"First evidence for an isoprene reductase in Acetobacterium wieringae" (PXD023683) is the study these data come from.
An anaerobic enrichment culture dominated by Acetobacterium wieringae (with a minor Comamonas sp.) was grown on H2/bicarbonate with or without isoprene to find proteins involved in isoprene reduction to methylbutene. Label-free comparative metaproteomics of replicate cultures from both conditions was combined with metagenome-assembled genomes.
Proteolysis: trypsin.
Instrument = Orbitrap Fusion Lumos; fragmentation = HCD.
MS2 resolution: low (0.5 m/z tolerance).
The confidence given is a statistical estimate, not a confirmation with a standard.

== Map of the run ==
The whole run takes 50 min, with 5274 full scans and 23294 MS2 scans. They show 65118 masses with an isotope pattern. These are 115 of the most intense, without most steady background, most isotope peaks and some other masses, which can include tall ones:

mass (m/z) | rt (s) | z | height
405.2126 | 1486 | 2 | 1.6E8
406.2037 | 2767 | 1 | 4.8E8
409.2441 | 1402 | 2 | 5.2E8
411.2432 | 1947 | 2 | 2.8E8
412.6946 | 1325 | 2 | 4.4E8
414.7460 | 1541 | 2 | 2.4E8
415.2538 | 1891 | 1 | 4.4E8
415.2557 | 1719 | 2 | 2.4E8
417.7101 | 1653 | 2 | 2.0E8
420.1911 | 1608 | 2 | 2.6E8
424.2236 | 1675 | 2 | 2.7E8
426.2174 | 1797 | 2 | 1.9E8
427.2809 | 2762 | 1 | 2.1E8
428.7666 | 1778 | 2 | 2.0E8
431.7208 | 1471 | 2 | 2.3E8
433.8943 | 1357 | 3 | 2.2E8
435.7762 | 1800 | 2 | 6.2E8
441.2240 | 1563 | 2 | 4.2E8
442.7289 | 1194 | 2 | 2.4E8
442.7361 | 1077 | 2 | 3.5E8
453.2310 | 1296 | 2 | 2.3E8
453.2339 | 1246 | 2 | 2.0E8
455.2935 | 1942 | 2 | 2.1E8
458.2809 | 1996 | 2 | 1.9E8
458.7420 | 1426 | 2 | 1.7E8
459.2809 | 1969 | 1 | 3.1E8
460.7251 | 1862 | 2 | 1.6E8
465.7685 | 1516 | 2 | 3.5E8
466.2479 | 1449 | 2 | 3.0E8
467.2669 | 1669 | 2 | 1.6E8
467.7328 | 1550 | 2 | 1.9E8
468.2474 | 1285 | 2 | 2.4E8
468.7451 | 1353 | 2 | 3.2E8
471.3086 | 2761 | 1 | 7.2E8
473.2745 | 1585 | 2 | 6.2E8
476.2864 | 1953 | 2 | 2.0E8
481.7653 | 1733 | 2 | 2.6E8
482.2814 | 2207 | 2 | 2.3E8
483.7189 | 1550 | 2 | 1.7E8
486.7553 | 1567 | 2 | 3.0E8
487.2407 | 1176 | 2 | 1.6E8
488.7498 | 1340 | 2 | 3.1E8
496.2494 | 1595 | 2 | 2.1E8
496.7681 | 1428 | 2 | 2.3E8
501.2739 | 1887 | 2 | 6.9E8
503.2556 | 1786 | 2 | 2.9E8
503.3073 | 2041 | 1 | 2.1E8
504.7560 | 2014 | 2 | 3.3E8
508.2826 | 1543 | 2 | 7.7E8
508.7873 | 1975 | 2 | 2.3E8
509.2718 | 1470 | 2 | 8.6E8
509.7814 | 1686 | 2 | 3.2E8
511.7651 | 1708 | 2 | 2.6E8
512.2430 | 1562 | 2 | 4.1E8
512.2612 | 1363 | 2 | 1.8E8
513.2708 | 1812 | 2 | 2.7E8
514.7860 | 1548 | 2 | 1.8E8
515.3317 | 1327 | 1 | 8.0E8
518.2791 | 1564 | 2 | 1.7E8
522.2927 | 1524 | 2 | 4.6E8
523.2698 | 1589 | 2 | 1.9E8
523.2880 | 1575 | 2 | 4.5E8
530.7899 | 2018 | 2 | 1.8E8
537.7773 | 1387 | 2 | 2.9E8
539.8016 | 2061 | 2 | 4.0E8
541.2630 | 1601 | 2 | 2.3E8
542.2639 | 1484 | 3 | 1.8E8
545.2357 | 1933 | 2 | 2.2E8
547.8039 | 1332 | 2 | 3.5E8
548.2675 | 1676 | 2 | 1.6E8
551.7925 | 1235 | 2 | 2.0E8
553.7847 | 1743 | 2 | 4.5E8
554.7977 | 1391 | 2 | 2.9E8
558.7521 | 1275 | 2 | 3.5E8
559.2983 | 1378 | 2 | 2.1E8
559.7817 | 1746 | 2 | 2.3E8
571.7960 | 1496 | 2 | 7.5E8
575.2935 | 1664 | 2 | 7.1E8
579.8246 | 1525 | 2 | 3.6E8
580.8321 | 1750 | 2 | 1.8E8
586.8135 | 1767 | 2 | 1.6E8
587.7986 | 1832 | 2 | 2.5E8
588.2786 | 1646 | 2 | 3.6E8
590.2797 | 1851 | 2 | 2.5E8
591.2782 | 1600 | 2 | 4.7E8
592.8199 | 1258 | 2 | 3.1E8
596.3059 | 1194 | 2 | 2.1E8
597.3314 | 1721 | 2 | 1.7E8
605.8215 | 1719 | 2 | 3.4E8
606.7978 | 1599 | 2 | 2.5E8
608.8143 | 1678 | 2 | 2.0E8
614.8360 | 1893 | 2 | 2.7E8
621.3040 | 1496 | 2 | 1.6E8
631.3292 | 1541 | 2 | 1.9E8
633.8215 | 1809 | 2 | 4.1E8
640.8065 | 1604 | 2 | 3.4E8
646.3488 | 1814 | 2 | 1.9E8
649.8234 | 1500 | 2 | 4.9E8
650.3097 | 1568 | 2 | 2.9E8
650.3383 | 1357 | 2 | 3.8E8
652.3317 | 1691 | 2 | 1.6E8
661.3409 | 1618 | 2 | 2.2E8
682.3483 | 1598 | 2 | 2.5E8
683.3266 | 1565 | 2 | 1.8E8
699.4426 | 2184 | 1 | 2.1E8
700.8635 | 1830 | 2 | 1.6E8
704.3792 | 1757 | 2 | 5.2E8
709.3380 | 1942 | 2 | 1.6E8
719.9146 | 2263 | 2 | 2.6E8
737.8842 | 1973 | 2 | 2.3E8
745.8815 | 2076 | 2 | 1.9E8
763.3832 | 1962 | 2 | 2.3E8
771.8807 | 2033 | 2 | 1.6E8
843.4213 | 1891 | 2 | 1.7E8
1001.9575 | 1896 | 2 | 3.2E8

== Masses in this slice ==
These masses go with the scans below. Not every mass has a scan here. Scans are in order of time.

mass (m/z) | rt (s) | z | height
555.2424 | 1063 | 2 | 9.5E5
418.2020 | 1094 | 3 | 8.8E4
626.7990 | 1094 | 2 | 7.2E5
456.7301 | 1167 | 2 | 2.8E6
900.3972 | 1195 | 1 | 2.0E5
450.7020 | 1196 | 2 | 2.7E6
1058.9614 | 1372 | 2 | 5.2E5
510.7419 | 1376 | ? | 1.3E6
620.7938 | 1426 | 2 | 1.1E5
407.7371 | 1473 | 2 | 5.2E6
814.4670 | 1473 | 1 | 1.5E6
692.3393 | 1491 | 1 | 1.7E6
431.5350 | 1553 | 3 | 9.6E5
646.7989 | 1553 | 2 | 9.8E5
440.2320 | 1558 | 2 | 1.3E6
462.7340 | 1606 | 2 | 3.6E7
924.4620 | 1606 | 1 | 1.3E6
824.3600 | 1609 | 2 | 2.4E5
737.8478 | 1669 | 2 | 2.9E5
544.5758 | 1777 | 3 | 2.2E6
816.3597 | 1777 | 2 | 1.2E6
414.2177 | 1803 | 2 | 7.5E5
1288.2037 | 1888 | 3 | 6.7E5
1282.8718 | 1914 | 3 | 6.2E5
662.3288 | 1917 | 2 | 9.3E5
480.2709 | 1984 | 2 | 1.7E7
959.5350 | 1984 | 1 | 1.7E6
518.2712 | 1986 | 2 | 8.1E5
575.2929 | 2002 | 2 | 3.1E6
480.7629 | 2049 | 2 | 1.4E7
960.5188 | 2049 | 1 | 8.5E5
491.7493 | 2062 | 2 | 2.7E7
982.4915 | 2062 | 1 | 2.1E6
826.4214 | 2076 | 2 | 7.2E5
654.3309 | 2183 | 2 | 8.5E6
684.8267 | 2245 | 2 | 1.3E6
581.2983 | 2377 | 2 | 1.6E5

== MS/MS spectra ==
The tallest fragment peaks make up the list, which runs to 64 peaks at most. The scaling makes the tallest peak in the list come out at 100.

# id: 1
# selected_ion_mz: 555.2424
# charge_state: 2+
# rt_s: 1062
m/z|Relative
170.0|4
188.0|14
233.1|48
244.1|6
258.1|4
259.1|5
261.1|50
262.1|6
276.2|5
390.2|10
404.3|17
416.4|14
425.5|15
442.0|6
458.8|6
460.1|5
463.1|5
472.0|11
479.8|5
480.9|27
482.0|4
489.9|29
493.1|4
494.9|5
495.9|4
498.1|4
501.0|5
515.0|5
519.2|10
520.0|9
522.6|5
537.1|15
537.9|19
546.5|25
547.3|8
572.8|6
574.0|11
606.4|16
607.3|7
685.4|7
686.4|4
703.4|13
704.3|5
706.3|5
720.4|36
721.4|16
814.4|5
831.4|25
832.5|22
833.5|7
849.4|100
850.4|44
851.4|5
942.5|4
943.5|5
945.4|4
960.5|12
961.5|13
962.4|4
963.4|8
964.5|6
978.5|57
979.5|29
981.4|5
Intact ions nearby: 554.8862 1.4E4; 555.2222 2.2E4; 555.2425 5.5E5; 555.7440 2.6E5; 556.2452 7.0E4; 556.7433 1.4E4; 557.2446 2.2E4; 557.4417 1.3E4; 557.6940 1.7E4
Peptide matches:
- MEENSDKEK, 99%
Assignments: [(276.2, "y2"), (404.3, "y3"), (519.2, "y4"), (606.4, "y5"), (720.4, "y6"), (849.4, "y7"), (425.5, "y7^2"), (978.5, "y8"), (489.9, "y8^2"), (261.1, "b2"), (390.2, "b3"), (706.3, "b6"), (963.4, "b8"), (258.1, "y2-18"), (259.1, "y2-17"), (703.4, "y6-17"), (831.4, "y7-18"), (416.4, "y7-18^2"), (960.5, "y8-18"), (961.5, "y8-17"), (480.9, "y8-18^2"), (945.4, "b8-18"), (233.1, "a2"), (546.5, "parent-18^2"), (607.3, "y5 isotope"), (704.3, "y6-17 isotope"), (721.4, "y6 isotope"), (850.4, "y7 isotope"), (962.4, "y8-17 isotope"), (964.5, "b8 isotope"), (979.5, "y8 isotope")]

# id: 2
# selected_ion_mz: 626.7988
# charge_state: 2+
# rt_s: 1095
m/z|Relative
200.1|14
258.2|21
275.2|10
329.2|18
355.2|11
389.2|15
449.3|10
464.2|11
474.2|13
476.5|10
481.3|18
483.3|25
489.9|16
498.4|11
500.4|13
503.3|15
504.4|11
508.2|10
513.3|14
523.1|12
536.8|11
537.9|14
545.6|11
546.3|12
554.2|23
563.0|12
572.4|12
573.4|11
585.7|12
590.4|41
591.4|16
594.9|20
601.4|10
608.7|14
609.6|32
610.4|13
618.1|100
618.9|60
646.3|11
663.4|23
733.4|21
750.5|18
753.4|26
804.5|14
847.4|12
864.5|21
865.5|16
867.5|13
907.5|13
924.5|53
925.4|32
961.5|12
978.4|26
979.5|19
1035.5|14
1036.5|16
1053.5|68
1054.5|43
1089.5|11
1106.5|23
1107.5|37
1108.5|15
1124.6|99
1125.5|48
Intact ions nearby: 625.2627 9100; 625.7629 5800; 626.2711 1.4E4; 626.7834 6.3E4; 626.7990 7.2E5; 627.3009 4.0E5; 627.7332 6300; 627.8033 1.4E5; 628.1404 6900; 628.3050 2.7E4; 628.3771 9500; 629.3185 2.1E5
Peptide matches:
- KAEGNYSNNQK, 99%
Assignments: [(275.2, "y2"), (389.2, "y3"), (503.3, "y4"), (590.4, "y5"), (753.4, "y6"), (867.5, "y7"), (924.5, "y8"), (1053.5, "y9"), (1124.6, "y10"), (563.0, "y10^2"), (200.1, "b2"), (329.2, "b3"), (500.4, "b5"), (663.4, "b6"), (750.5, "b7"), (864.5, "b8"), (978.4, "b9"), (1106.5, "b10"), (258.2, "y2-17"), (907.5, "y8-17"), (1035.5, "y9-18"), (1036.5, "y9-17"), (1107.5, "y10-17"), (483.3, "b5-17"), (646.3, "b6-17"), (733.4, "b7-17"), (847.4, "b8-17"), (961.5, "b9-17"), (1089.5, "b10-17"), (618.1, "parent-18^2"), (591.4, "y5 isotope"), (925.4, "y8 isotope"), (979.5, "b9 isotope"), (1054.5, "y9 isotope"), (1108.5, "y10-17 isotope"), (1125.5, "y10 isotope")]

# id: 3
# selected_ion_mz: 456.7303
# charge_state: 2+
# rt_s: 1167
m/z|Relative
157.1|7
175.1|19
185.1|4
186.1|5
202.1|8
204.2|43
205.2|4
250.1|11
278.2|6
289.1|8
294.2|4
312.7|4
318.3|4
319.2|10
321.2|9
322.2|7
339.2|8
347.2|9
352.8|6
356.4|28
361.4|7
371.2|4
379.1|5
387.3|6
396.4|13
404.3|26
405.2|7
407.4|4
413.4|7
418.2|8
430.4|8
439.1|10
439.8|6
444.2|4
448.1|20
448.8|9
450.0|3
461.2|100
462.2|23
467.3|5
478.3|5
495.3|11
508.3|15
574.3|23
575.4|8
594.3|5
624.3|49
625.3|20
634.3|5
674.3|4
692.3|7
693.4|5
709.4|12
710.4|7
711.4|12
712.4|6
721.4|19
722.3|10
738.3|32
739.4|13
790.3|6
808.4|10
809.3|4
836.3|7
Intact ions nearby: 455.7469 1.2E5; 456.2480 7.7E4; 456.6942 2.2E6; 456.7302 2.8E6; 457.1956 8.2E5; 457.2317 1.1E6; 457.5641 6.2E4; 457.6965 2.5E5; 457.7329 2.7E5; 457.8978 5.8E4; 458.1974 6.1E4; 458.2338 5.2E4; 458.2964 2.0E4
Peptide matches:
- SNHGVVDGK, 99%
Assignments: [(204.2, "y2"), (319.2, "y3"), (418.2, "y4"), (574.3, "y6"), (711.4, "y7"), (356.4, "y7^2"), (413.4, "y8^2"), (202.1, "b2"), (339.2, "b3"), (396.4, "b4"), (495.3, "b5"), (594.3, "b6"), (709.4, "b7"), (186.1, "y2-18"), (185.1, "b2-17"), (321.2, "b3-18"), (379.1, "b4-17"), (478.3, "b5-17"), (692.3, "b7-17"), (467.3, "a5"), (575.4, "y6 isotope"), (710.4, "b7 isotope"), (712.4, "y7 isotope")]

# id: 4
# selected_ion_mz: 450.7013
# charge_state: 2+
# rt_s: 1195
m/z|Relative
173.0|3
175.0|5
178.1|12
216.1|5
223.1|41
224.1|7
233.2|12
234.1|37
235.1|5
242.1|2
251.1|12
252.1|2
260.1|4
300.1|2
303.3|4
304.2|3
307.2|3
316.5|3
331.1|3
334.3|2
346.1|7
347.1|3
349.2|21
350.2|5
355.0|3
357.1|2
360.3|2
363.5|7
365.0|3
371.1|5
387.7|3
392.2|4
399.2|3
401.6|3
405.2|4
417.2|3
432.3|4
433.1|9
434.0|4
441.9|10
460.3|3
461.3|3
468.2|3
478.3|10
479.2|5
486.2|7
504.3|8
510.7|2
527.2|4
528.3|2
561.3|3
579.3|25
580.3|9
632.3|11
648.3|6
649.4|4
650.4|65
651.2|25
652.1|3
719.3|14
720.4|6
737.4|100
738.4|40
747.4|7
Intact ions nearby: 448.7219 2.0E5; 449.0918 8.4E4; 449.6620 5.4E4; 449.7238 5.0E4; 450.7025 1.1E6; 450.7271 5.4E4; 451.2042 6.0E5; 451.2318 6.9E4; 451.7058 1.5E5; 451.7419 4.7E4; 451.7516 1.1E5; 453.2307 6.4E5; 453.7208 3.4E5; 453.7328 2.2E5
Peptide matches:
- YSATEDSK, 99%
Assignments: [(234.1, "y2"), (349.2, "y3"), (478.3, "y4"), (579.3, "y5"), (650.4, "y6"), (737.4, "y7"), (251.1, "b2"), (216.1, "y2-18"), (460.3, "y4-18"), (561.3, "y5-18"), (632.3, "y6-18"), (719.3, "y7-18"), (233.2, "b2-18"), (405.2, "b4-18"), (223.1, "a2"), (441.9, "parent-18^2"), (350.2, "y3 isotope"), (580.3, "y5 isotope"), (651.2, "y6 isotope"), (738.4, "y7 isotope")]

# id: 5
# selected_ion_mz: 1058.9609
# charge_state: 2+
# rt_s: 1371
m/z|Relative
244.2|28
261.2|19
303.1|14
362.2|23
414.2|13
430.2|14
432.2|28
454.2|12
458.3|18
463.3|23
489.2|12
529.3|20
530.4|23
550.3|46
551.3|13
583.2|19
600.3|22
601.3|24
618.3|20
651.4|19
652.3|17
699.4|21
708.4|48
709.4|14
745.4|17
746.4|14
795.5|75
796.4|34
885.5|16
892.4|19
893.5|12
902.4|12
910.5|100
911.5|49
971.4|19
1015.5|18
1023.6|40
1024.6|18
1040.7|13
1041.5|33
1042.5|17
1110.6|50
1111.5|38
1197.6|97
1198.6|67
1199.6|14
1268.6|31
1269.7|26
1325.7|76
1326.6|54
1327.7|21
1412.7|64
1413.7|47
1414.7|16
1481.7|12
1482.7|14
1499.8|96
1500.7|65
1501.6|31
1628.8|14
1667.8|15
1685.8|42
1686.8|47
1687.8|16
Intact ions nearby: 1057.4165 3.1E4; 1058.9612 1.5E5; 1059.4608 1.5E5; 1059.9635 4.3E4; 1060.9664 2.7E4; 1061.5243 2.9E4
Peptide matches:
- TSNEGESSGASSIDSGTSTTNK, 99%
Assignments: [(261.2, "y2"), (362.2, "y3"), (463.3, "y4"), (550.3, "y5"), (651.4, "y6"), (708.4, "y7"), (795.5, "y8"), (910.5, "y9"), (1023.6, "y10"), (1110.6, "y11"), (1197.6, "y12"), (1268.6, "y13"), (1325.7, "y14"), (1412.7, "y15"), (1499.8, "y16"), (1628.8, "y17"), (1685.8, "y18"), (303.1, "b3"), (432.2, "b4"), (489.2, "b5"), (618.3, "b6"), (244.2, "y2-17"), (1481.7, "y16-18"), (1482.7, "y16-17"), (1667.8, "y18-18"), (414.2, "b4-18"), (600.3, "b6-18"), (601.3, "b6-17"), (902.4, "b10-18"), (892.4, "a10 or y9-18"), (551.3, "y5 isotope"), (709.4, "y7 isotope"), (796.4, "y8 isotope"), (911.5, "y9 isotope"), (1024.6, "y10 isotope"), (1111.5, "y11 isotope"), (1198.6, "y12 isotope"), (1269.7, "y13 isotope"), (1326.6, "y14 isotope"), (1413.7, "y15 isotope"), (1500.7, "y16 isotope"), (1686.8, "y18 isotope")]

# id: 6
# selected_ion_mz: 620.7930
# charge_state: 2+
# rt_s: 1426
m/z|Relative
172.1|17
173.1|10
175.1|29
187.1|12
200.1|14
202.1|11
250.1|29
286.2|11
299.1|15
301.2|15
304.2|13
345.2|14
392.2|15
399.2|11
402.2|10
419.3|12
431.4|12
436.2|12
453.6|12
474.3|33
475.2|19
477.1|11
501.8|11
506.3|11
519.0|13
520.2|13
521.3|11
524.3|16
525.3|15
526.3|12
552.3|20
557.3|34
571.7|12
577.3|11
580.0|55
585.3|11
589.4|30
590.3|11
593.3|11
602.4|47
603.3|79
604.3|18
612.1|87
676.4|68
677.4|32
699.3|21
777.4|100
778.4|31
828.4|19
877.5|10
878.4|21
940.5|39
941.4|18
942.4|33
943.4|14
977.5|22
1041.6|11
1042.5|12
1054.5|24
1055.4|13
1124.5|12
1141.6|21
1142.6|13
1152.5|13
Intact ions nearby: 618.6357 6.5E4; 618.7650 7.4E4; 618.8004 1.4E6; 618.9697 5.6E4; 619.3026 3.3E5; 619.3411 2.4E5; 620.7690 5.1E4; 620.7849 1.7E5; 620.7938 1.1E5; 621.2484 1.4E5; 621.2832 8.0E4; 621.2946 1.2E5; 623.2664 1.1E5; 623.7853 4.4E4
Peptide matches:
- VSNYTSN[Deamidated]EVAR, 98%
Assignments: [(175.1, "y1"), (345.2, "y3"), (474.3, "y4"), (589.4, "y5"), (676.4, "y6"), (777.4, "y7"), (940.5, "y8"), (1054.5, "y9"), (1141.6, "y10"), (187.1, "b2"), (301.2, "b3"), (1124.5, "y10-17"), (878.4, "b8-18"), (977.5, "b9-18"), (436.2, "a4"), (612.1, "parent-18^2"), (590.3, "y5 isotope"), (677.4, "y6 isotope"), (778.4, "y7 isotope"), (941.4, "y8 isotope"), (1055.4, "y9 isotope"), (1142.6, "y10 isotope")]

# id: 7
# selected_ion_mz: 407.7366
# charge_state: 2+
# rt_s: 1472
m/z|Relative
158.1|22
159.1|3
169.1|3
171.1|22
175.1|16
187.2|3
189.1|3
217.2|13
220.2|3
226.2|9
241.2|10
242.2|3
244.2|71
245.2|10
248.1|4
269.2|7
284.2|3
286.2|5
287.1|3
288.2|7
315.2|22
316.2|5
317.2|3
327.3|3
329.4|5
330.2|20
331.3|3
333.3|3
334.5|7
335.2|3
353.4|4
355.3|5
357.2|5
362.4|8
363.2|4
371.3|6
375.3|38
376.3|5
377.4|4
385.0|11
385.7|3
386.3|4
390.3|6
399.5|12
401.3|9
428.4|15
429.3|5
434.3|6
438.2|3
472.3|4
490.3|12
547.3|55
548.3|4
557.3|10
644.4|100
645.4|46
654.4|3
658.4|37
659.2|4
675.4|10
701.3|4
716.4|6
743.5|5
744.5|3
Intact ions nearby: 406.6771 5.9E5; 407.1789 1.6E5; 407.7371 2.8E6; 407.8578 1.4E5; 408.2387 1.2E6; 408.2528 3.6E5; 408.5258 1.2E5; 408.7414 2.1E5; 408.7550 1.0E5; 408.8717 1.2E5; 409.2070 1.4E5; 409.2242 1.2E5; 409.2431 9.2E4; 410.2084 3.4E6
Peptide matches:
- AVSEIAPK, 95%
Assignments: [(244.2, "y2"), (315.2, "y3"), (428.4, "y4"), (557.3, "y5"), (644.4, "y6"), (743.5, "y7"), (171.1, "b2"), (226.2, "y2-18"), (472.3, "a5"), (429.3, "y4 isotope"), (645.4, "y6 isotope"), (744.5, "y7 isotope")]

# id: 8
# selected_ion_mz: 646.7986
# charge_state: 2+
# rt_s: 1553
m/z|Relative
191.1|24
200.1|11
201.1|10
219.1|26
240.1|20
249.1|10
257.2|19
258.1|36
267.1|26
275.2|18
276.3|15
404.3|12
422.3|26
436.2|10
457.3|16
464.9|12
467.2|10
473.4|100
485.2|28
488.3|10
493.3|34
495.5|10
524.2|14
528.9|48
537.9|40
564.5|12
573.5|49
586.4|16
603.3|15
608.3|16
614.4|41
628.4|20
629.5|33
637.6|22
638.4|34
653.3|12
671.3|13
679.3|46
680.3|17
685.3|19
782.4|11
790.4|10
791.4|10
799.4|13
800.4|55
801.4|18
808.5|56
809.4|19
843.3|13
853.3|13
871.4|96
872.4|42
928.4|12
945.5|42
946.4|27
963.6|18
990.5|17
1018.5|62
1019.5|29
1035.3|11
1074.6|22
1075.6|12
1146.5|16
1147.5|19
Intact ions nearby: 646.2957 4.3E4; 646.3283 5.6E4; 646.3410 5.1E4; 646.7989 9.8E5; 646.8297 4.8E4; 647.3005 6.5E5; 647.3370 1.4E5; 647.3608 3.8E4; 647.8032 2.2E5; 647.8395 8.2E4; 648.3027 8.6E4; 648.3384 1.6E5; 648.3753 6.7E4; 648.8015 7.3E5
Peptide matches:
- FAEHEADAFQK, 99%
Assignments: [(275.2, "y2"), (422.3, "y3"), (493.3, "y4"), (608.3, "y5"), (679.3, "y6"), (808.5, "y7"), (945.5, "y8"), (473.4, "y8^2"), (1074.6, "y9"), (537.9, "y9^2"), (573.5, "y10^2"), (219.1, "b2"), (485.2, "b4"), (614.4, "b5"), (685.3, "b6"), (800.4, "b7"), (871.4, "b8"), (1018.5, "b9"), (1146.5, "b10"), (257.2, "y2-18"), (404.3, "y3-18"), (790.4, "y7-18"), (928.4, "y8-17"), (467.2, "b4-18"), (782.4, "b7-18"), (853.3, "b8-18"), (191.1, "a2"), (457.3, "a4"), (990.5, "a9"), (680.3, "y6 isotope"), (801.4, "b7 isotope"), (809.4, "y7 isotope"), (872.4, "b8 isotope"), (946.4, "y8 isotope"), (1019.5, "b9 isotope"), (1075.6, "y9 isotope")]

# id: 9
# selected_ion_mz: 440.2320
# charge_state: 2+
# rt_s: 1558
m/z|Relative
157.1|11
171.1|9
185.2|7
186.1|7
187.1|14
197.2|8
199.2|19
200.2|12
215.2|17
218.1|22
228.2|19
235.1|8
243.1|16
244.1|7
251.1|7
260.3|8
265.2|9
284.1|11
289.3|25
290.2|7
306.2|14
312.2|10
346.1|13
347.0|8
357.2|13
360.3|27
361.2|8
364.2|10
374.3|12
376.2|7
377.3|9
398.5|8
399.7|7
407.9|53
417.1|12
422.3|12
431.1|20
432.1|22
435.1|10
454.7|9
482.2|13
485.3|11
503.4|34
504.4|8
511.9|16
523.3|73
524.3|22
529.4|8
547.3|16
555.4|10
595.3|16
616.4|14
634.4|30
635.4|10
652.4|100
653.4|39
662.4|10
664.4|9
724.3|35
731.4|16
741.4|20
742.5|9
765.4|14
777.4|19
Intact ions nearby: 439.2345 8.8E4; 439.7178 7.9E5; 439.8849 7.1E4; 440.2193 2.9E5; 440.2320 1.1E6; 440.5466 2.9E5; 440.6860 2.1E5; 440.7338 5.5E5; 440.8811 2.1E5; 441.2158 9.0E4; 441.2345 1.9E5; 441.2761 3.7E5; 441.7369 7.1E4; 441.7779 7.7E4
Peptide matches:
- GGLEYAAAK, 95%
Assignments: [(218.1, "y2"), (289.3, "y3"), (360.3, "y4"), (523.3, "y5"), (652.4, "y6"), (765.4, "y7"), (228.2, "b3"), (357.2, "b4"), (662.4, "b7"), (634.4, "a7 or y6-18"), (361.2, "y4 isotope"), (524.3, "y5 isotope"), (653.4, "y6 isotope")]

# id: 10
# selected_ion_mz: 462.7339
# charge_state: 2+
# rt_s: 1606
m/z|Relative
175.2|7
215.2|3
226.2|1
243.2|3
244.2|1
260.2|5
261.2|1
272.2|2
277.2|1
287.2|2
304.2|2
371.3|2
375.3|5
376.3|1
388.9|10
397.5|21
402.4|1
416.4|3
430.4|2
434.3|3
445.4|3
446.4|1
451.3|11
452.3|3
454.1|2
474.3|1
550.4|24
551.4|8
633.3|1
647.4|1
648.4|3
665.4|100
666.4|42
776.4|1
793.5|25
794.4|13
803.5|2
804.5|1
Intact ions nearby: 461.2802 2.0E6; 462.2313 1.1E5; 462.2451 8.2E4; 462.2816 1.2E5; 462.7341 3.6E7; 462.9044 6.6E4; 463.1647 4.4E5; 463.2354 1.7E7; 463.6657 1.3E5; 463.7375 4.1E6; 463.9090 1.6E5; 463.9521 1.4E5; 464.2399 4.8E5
Peptide matches:
- MKDVFER, 99%
Assignments: [(175.2, "y1"), (451.3, "y3"), (550.4, "y4"), (665.4, "y5"), (793.5, "y6"), (397.5, "y6^2"), (260.2, "b2"), (375.3, "b3"), (474.3, "b4"), (434.3, "y3-17"), (648.4, "y5-17"), (243.2, "b2-17"), (376.3, "b3 isotope"), (452.3, "y3 isotope"), (551.4, "y4 isotope"), (666.4, "y5 isotope"), (794.4, "y6 isotope")]

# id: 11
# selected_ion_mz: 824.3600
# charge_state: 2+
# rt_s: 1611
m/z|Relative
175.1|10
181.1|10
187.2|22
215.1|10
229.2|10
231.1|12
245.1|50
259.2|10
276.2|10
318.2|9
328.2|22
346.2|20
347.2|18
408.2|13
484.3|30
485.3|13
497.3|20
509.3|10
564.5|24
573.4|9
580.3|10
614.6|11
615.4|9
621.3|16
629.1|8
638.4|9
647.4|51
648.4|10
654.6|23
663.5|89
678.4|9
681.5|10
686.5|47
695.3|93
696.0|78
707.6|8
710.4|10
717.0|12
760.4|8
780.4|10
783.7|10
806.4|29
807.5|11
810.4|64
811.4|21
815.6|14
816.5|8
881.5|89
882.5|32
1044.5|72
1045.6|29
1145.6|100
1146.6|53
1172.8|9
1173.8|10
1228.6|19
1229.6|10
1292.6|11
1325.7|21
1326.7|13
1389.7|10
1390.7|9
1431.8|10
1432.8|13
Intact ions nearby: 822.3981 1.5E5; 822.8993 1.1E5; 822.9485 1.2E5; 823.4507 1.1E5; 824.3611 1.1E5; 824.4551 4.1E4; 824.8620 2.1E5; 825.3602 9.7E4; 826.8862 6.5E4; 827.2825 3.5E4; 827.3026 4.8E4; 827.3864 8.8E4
Peptide matches:
- EEPM[Oxidation]TYAYYHATR, 99%
Assignments: [(175.1, "y1"), (276.2, "y2"), (347.2, "y3"), (484.3, "y4"), (647.4, "y5"), (810.4, "y6"), (881.5, "y7"), (1044.5, "y8"), (1145.6, "y9"), (573.4, "y9^2"), (1292.6, "y10"), (1389.7, "y11"), (695.3, "y11^2"), (259.2, "b2"), (231.1, "a2"), (328.2, "a3"), (815.6, "parent-18^2"), (648.4, "y5 isotope"), (811.4, "y6 isotope"), (882.5, "y7 isotope"), (1045.6, "y8 isotope"), (1146.6, "y9 isotope"), (1390.7, "y11 isotope")]

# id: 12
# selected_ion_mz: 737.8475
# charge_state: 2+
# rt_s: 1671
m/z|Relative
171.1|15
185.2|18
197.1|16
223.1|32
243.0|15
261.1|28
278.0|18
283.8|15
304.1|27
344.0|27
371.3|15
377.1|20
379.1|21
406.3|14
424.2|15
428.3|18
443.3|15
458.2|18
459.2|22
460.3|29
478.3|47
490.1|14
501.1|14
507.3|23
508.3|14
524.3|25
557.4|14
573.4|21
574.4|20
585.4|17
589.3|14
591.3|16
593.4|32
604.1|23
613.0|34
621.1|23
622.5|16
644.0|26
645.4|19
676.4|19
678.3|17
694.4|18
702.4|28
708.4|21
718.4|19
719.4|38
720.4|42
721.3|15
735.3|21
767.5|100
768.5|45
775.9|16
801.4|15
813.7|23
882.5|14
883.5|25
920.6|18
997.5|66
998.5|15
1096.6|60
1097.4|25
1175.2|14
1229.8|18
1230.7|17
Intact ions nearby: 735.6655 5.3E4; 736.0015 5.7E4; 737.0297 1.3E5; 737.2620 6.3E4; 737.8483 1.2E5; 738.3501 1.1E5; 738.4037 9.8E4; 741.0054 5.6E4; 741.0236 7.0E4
Peptide matches:
- SYKVDDPYTQMK, 99%
Assignments: [(406.3, "y3"), (507.3, "y4"), (767.5, "y6"), (882.5, "y7"), (997.5, "y8"), (1096.6, "y9"), (613.0, "y10^2"), (694.4, "y11^2"), (379.1, "b3"), (478.3, "b4"), (593.4, "b5"), (708.4, "b6"), (460.3, "b4-18"), (223.1, "a2"), (768.5, "y6 isotope"), (998.5, "y8 isotope"), (1097.4, "y9 isotope")]

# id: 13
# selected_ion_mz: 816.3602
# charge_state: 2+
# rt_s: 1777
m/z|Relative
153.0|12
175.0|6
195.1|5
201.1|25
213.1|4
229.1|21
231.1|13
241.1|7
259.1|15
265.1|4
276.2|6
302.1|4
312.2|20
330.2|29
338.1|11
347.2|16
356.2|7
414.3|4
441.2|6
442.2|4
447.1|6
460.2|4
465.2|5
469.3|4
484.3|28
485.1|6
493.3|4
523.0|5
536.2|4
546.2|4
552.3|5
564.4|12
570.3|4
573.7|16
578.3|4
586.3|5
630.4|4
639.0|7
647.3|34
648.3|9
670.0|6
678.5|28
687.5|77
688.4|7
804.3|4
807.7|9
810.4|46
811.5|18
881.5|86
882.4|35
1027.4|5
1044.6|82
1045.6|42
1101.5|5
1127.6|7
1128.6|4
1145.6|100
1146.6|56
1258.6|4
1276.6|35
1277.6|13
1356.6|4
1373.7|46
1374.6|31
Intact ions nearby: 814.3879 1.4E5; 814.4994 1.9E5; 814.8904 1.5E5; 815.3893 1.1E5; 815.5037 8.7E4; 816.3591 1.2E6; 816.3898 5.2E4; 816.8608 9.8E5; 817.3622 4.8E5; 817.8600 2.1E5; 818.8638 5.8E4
Compared with scan 11, the neutral mass is about 16.00 Da lighter. Shared peaks include that scan's y3, y4, y5, y6, y7, y8, y9 and y9^2. Moved by the same mass, divided by the ion's charge: scan 11's y10 to 1276.6, y11 to 1373.7, y11^2 to 687.5.
Peptide matches:
- EEPMTYAYYHATR, 99%
Assignments: [(276.2, "y2"), (347.2, "y3"), (484.3, "y4"), (647.3, "y5"), (810.4, "y6"), (881.5, "y7"), (441.2, "y7^2"), (1044.6, "y8"), (523.0, "y8^2"), (1145.6, "y9"), (573.7, "y9^2"), (1276.6, "y10"), (639.0, "y10^2"), (1373.7, "y11"), (687.5, "y11^2"), (259.1, "b2"), (356.2, "b3"), (330.2, "y3-17"), (1127.6, "y9-18"), (564.4, "y9-18^2"), (1258.6, "y10-18"), (678.5, "y11-18^2"), (241.1, "b2-18"), (338.1, "b3-18"), (469.3, "b4-18"), (570.3, "b5-18"), (804.3, "b7-18"), (231.1, "a2"), (807.7, "parent-18^2"), (648.3, "y5 isotope"), (811.5, "y6 isotope"), (882.4, "y7 isotope"), (1045.6, "y8 isotope"), (1146.6, "y9 isotope"), (1277.6, "y10 isotope"), (1374.6, "y11 isotope")]

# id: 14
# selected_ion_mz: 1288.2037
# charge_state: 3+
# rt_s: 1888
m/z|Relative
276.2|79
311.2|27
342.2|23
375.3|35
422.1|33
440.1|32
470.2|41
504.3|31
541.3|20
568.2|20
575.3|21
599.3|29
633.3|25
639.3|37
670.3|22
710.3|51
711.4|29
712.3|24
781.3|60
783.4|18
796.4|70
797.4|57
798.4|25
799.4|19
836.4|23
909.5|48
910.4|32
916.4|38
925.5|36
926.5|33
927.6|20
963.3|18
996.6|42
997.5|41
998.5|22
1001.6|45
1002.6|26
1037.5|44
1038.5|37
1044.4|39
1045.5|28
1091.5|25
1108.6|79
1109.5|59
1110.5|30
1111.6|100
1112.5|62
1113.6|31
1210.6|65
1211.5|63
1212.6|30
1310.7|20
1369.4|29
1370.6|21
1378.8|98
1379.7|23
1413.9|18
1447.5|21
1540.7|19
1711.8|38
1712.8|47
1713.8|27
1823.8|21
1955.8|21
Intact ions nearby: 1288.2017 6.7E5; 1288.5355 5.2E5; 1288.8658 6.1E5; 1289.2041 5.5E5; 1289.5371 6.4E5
Peptide matches:
- M[Oxidation]YEQAAAQQAPDEQETTDQGDDDVVDAEYEEVKE, 99%
Assignments: [(276.2, "y2"), (375.3, "y3"), (504.3, "y4"), (633.3, "y5"), (796.4, "y6"), (925.5, "y7"), (996.6, "y8"), (1111.6, "y9"), (1210.6, "y10"), (1711.8, "y15"), (1413.9, "y25^2"), (311.2, "b2"), (440.1, "b3"), (568.2, "b4"), (639.3, "b5"), (710.3, "b6"), (781.3, "b7"), (909.5, "b8"), (1037.5, "b9"), (1108.6, "b10"), (1091.5, "b10-17"), (711.4, "b6 isotope"), (910.4, "b8 isotope"), (1109.5, "b10 isotope"), (1112.5, "y9 isotope"), (1211.5, "y10 isotope")]

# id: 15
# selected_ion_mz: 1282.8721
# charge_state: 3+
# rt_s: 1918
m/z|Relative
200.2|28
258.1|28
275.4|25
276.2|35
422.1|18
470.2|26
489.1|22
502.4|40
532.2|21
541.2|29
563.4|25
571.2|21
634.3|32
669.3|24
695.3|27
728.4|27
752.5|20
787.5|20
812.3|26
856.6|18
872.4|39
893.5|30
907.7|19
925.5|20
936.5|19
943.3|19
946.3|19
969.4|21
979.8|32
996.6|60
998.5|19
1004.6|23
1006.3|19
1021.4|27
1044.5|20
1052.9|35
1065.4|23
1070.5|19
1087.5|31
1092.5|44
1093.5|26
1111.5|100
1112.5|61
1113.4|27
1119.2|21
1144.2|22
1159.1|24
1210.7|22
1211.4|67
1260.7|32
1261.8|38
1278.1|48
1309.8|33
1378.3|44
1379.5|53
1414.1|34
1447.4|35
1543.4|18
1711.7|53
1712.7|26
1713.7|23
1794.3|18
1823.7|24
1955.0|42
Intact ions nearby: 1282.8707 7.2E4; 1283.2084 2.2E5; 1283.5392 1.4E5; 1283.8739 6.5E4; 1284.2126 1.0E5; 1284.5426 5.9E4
Relative to scan 14, the neutral mass is about 15.99 Da lighter. The peaks in common include that scan's y2, y7, y8, y9, y10, y15 and y25^2. Shifted by that mass: that scan's b8 to 893.5, b9 to 1021.4, b10 to 1092.5.
Peptide matches:
- MYEQAAAQQAPDEQETTDQGDDDVVDAEYEEVKE, 90%
Assignments: [(276.2, "y2"), (925.5, "y7"), (996.6, "y8"), (1111.5, "y9"), (1210.7, "y10"), (1309.8, "y11"), (1711.7, "y15"), (856.6, "y15^2"), (1955.0, "y17"), (1378.3, "y24^2"), (1414.1, "y25^2"), (893.5, "b8"), (1021.4, "b9"), (1092.5, "b10"), (1004.6, "b18^2"), (258.1, "y2-18"), (1260.7, "b23-18^2"), (1093.5, "b10 isotope"), (1112.5, "y9 isotope"), (1712.7, "y15 isotope")]

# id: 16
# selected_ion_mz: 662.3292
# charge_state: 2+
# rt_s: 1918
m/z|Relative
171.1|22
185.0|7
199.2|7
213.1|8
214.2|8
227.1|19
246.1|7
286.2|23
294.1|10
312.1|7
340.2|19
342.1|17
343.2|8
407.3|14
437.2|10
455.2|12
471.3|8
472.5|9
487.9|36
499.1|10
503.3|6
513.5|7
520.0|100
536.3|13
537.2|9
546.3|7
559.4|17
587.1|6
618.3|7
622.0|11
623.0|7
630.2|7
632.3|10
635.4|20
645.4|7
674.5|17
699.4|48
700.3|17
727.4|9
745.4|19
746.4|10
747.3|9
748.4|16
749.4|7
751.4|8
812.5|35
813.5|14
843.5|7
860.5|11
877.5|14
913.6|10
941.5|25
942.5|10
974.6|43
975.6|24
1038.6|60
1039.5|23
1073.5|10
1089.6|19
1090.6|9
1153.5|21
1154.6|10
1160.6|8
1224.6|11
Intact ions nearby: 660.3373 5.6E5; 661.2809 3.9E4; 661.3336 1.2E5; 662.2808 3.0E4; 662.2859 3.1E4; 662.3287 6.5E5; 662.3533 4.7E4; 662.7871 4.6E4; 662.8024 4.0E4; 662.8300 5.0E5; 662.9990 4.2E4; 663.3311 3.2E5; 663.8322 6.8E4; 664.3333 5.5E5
Peptide matches:
- VADPEIYELM[Oxidation]K, 99%
Assignments: [(294.1, "y2"), (407.3, "y3"), (536.3, "y4"), (699.4, "y5"), (812.5, "y6"), (941.5, "y7"), (471.3, "y7^2"), (1038.6, "y8"), (520.0, "y8^2"), (1153.5, "y9"), (1224.6, "y10"), (171.1, "b2"), (286.2, "b3"), (700.3, "y5 isotope"), (813.5, "y6 isotope"), (942.5, "y7 isotope"), (1039.5, "y8 isotope"), (1154.6, "y9 isotope")]

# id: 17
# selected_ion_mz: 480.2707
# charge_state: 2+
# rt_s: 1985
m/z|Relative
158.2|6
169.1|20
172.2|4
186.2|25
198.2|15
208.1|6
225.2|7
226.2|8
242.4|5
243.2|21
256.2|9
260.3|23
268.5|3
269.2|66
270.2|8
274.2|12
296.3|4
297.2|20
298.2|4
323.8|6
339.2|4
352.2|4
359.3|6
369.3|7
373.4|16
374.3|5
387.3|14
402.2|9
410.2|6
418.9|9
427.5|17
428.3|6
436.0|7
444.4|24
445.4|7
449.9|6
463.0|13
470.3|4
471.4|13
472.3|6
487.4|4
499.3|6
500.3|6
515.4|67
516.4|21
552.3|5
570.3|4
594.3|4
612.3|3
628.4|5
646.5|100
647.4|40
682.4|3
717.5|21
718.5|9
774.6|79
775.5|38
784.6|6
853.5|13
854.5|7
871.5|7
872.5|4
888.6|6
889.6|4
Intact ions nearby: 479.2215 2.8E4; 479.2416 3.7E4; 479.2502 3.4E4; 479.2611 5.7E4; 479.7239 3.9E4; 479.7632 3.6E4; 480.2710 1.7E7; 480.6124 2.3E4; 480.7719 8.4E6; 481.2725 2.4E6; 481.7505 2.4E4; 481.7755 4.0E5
Peptide matches:
- ANGAMAALLK, 99%
Assignments: [(260.3, "y2"), (373.4, "y3"), (444.4, "y4"), (515.4, "y5"), (646.5, "y6"), (323.8, "y6^2"), (717.5, "y7"), (359.3, "y7^2"), (774.6, "y8"), (888.6, "y9"), (186.2, "b2"), (243.2, "b3"), (871.5, "y9-17"), (169.1, "b2-17"), (225.2, "b3-18"), (226.2, "b3-17"), (296.3, "b4-18"), (297.2, "b4-17"), (499.3, "b6-17"), (570.3, "b7-17"), (682.4, "b8-18"), (158.2, "a2"), (471.4, "parent-18^2"), (374.3, "y3 isotope"), (445.4, "y4 isotope"), (647.4, "y6 isotope"), (718.5, "y7 isotope"), (775.5, "y8 isotope"), (872.5, "y9-17 isotope"), (889.6, "y9 isotope")]

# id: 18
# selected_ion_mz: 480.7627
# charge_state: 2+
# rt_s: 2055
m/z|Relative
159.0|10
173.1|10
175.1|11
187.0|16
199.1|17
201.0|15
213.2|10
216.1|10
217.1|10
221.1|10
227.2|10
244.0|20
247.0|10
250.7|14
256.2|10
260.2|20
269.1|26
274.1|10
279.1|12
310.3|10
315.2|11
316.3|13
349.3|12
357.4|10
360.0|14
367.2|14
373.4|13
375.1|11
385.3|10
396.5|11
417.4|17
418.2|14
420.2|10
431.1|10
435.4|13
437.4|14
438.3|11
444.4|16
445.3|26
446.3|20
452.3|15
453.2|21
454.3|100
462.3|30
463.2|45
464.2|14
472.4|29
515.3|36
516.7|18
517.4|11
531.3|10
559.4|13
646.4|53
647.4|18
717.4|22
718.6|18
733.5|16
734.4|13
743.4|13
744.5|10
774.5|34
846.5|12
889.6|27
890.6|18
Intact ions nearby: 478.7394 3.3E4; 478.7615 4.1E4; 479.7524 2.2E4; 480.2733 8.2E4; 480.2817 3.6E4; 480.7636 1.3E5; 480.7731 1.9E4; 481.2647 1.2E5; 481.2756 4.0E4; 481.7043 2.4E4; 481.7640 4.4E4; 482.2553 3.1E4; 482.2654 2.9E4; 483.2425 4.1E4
Against scan 17, the neutral mass is about 0.98 Da heavier. Shared peaks include scan 17's y2, y3, y4, y5, y6, y7 and y8.
Peptide matches:
- AN[Deamidated]GAMAALLK, 99%
Assignments: [(260.2, "y2"), (373.4, "y3"), (444.4, "y4"), (515.3, "y5"), (646.4, "y6"), (717.4, "y7"), (774.5, "y8"), (889.6, "y9"), (445.3, "y9^2"), (187.0, "b2"), (244.0, "b3"), (315.2, "b4"), (159.0, "a2"), (216.1, "a3"), (647.4, "y6 isotope"), (890.6, "y9 isotope")]

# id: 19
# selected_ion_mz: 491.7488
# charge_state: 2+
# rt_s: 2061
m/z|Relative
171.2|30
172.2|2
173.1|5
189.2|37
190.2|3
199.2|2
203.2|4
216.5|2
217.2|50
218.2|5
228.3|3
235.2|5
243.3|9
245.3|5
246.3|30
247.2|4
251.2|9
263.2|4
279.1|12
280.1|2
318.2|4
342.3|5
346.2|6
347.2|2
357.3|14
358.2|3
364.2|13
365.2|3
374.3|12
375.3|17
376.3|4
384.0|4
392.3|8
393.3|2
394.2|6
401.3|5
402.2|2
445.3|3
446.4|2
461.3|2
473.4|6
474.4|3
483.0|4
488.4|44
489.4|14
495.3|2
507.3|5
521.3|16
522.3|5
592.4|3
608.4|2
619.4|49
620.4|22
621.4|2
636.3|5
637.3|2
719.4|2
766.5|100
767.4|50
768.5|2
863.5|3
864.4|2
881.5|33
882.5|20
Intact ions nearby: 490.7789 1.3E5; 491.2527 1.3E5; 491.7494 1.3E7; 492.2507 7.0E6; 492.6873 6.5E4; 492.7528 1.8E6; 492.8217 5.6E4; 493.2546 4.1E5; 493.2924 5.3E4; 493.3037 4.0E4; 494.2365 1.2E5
Peptide matches:
- TDFMLEVK, 99%
Assignments: [(246.3, "y2"), (375.3, "y3"), (488.4, "y4"), (619.4, "y5"), (766.5, "y6"), (881.5, "y7"), (217.2, "b2"), (364.2, "b3"), (495.3, "b4"), (608.4, "b5"), (228.3, "y2-18"), (357.3, "y3-18"), (863.5, "y7-18"), (199.2, "b2-18"), (346.2, "b3-18"), (719.4, "b6-18"), (189.2, "a2"), (365.2, "b3 isotope"), (376.3, "y3 isotope"), (489.4, "y4 isotope"), (620.4, "y5 isotope"), (767.4, "y6 isotope"), (882.5, "y7 isotope")]

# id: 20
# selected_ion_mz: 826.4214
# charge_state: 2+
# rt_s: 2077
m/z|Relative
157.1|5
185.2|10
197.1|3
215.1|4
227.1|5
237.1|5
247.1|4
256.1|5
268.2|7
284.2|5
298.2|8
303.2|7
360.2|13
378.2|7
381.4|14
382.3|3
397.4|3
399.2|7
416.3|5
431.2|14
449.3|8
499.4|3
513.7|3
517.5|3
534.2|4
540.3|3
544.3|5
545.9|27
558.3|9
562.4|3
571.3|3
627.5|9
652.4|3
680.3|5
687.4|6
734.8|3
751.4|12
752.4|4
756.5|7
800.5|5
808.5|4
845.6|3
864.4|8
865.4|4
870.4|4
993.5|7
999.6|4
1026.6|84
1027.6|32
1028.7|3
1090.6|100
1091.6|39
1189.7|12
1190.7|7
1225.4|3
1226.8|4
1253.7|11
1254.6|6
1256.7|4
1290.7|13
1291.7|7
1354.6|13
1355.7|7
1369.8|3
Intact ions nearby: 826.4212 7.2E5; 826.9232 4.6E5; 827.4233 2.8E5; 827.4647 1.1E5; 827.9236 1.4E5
Peptide matches:
- LAITYPEIAEM[Oxidation]QTR, 99%
Assignments: [(680.3, "y5"), (751.4, "y6"), (864.4, "y7"), (993.5, "y8"), (1090.6, "y9"), (545.9, "y9^2"), (1253.7, "y10"), (627.5, "y10^2"), (1354.6, "y11"), (185.2, "b2"), (298.2, "b3"), (399.2, "b4"), (562.4, "b5"), (381.4, "b4-18"), (544.3, "b5-18"), (752.4, "y6 isotope"), (865.4, "y7 isotope"), (1091.6, "y9 isotope"), (1254.6, "y10 isotope"), (1355.7, "y11 isotope")]

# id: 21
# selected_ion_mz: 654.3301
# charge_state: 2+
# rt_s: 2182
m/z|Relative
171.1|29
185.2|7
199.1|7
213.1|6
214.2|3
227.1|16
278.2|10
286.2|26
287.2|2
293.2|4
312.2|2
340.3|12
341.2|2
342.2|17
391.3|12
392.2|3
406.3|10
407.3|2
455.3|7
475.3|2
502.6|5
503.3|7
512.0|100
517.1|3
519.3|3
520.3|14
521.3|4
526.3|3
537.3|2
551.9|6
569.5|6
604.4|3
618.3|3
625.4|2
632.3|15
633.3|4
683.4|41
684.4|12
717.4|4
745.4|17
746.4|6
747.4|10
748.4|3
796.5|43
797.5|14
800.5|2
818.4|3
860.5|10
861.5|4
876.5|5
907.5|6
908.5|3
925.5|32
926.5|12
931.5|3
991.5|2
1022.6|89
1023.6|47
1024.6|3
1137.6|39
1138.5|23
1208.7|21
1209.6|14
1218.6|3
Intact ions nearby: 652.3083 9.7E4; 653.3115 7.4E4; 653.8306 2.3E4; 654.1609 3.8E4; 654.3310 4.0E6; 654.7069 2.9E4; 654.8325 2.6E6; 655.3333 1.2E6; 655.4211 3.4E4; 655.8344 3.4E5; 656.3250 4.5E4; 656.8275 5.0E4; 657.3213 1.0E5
Relative to scan 16, the neutral mass is about 16.00 Da lighter. Shared peaks include that scan's b2 and b3. Moved by the same mass: scan 16's y2 to 278.2, y3 to 391.3, y4 to 520.3, y5 to 683.4, y6 to 796.5.
Peptide matches:
- VADPEIYELMK, 99%
Assignments: [(278.2, "y2"), (391.3, "y3"), (520.3, "y4"), (683.4, "y5"), (342.2, "y5^2"), (796.5, "y6"), (925.5, "y7"), (1022.6, "y8"), (512.0, "y8^2"), (1137.6, "y9"), (569.5, "y9^2"), (1208.7, "y10"), (171.1, "b2"), (286.2, "b3"), (625.4, "b6"), (503.3, "y4-17"), (907.5, "y7-18"), (392.2, "y3 isotope"), (521.3, "y4 isotope"), (684.4, "y5 isotope"), (797.5, "y6 isotope"), (926.5, "y7 isotope"), (1023.6, "y8 isotope"), (1138.5, "y9 isotope"), (1209.6, "y10 isotope")]

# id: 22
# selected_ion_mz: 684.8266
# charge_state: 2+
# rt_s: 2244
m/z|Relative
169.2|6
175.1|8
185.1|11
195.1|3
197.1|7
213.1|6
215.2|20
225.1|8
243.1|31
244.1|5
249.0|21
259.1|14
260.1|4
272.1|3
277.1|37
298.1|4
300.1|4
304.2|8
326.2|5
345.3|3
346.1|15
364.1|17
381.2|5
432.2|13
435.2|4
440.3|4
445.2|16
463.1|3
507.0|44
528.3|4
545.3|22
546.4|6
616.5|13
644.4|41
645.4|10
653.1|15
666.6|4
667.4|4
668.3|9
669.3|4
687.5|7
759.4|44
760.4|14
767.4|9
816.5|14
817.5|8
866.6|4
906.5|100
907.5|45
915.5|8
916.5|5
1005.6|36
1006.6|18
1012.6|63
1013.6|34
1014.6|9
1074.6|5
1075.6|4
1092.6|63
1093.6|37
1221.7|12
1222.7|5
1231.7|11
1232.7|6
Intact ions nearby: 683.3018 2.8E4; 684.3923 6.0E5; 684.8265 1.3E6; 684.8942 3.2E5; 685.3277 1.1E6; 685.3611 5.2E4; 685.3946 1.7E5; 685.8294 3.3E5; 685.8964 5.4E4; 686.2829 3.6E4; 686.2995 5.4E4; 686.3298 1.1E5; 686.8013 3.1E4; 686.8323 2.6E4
Peptide matches:
- M[Oxidation]ESVFDVLQER, 99%
Assignments: [(175.1, "y1"), (304.2, "y2"), (432.2, "y3"), (545.3, "y4"), (644.4, "y5"), (759.4, "y6"), (906.5, "y7"), (1005.6, "y8"), (1092.6, "y9"), (1221.7, "y10"), (277.1, "b2"), (364.1, "b3"), (463.1, "b4"), (528.3, "y4-17"), (1074.6, "y9-18"), (259.1, "b2-18"), (346.1, "b3-18"), (445.2, "b4-18"), (249.0, "a2"), (435.2, "a4"), (546.4, "y4 isotope"), (645.4, "y5 isotope"), (760.4, "y6 isotope"), (907.5, "y7 isotope"), (1006.6, "y8 isotope"), (1093.6, "y9 isotope"), (1222.7, "y10 isotope")]

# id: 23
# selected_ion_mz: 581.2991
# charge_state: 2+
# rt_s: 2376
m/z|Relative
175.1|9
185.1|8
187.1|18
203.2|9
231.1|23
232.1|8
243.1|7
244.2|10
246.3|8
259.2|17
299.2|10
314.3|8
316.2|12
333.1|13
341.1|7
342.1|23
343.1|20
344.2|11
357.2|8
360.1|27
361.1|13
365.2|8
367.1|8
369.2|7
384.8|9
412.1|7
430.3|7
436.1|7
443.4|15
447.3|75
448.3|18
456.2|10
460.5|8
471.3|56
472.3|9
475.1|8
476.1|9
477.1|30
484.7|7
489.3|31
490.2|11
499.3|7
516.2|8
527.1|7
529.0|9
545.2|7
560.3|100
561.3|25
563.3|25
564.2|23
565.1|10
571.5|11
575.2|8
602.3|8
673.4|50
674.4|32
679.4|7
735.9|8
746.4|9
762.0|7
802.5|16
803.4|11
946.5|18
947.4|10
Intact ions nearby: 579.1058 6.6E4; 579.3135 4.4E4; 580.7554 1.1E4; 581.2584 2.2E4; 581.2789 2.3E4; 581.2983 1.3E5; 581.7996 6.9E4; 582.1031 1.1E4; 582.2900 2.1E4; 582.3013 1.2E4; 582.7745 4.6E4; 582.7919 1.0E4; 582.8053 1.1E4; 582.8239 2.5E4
Peptide matches:
- [Gln->pyro-Glu]-QFTELINSAR, 99%
Assignments: [(175.1, "y1"), (246.3, "y2"), (333.1, "y3"), (447.3, "y4"), (560.3, "y5"), (673.4, "y6"), (802.5, "y7"), (259.2, "b2"), (360.1, "b3"), (489.3, "b4"), (602.3, "b5"), (316.2, "y3-17"), (430.3, "y4-17"), (342.1, "b3-18"), (471.3, "b4-18"), (231.1, "a2"), (448.3, "y4 isotope"), (490.2, "b4 isotope"), (561.3, "y5 isotope")]

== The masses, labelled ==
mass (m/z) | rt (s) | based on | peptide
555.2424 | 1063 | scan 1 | MEENSDKEK
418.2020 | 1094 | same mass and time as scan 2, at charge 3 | KAEGNYSNNQK
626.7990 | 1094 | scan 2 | KAEGNYSNNQK
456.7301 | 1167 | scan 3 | SNHGVVDGK
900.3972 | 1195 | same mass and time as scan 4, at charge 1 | YSATEDSK
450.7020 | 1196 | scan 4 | YSATEDSK
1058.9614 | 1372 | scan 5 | TSNEGESSGASSIDSGTSTTNK
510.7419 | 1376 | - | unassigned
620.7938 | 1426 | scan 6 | VSNYTSN[Deamidated]EVAR
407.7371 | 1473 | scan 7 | AVSEIAPK
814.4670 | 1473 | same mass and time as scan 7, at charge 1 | AVSEIAPK
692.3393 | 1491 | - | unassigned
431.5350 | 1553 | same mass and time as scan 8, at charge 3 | FAEHEADAFQK
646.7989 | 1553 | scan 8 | FAEHEADAFQK
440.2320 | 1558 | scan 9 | GGLEYAAAK
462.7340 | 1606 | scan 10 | MKDVFER
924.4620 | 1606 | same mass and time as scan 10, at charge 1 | MKDVFER
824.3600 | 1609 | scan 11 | EEPM[Oxidation]TYAYYHATR
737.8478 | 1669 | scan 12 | SYKVDDPYTQMK
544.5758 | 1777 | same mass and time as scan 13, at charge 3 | EEPMTYAYYHATR
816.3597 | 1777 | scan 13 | EEPMTYAYYHATR
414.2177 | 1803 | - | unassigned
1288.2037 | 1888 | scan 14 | M[Oxidation]YEQAAAQQAPDEQETTDQGDDDVVDAEYEEVKE
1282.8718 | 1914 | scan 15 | MYEQAAAQQAPDEQETTDQGDDDVVDAEYEEVKE
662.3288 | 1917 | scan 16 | VADPEIYELM[Oxidation]K
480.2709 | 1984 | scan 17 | ANGAMAALLK
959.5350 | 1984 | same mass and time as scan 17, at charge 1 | ANGAMAALLK
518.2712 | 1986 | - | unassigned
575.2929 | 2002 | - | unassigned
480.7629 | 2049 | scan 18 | AN[Deamidated]GAMAALLK
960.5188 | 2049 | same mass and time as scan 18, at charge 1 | AN[Deamidated]GAMAALLK
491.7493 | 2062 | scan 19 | TDFMLEVK
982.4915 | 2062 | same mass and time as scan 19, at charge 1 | TDFMLEVK
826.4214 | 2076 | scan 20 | LAITYPEIAEM[Oxidation]QTR
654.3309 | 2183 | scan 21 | VADPEIYELMK
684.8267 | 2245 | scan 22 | M[Oxidation]ESVFDVLQER
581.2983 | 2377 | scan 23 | [Gln->pyro-Glu]-QFTELINSAR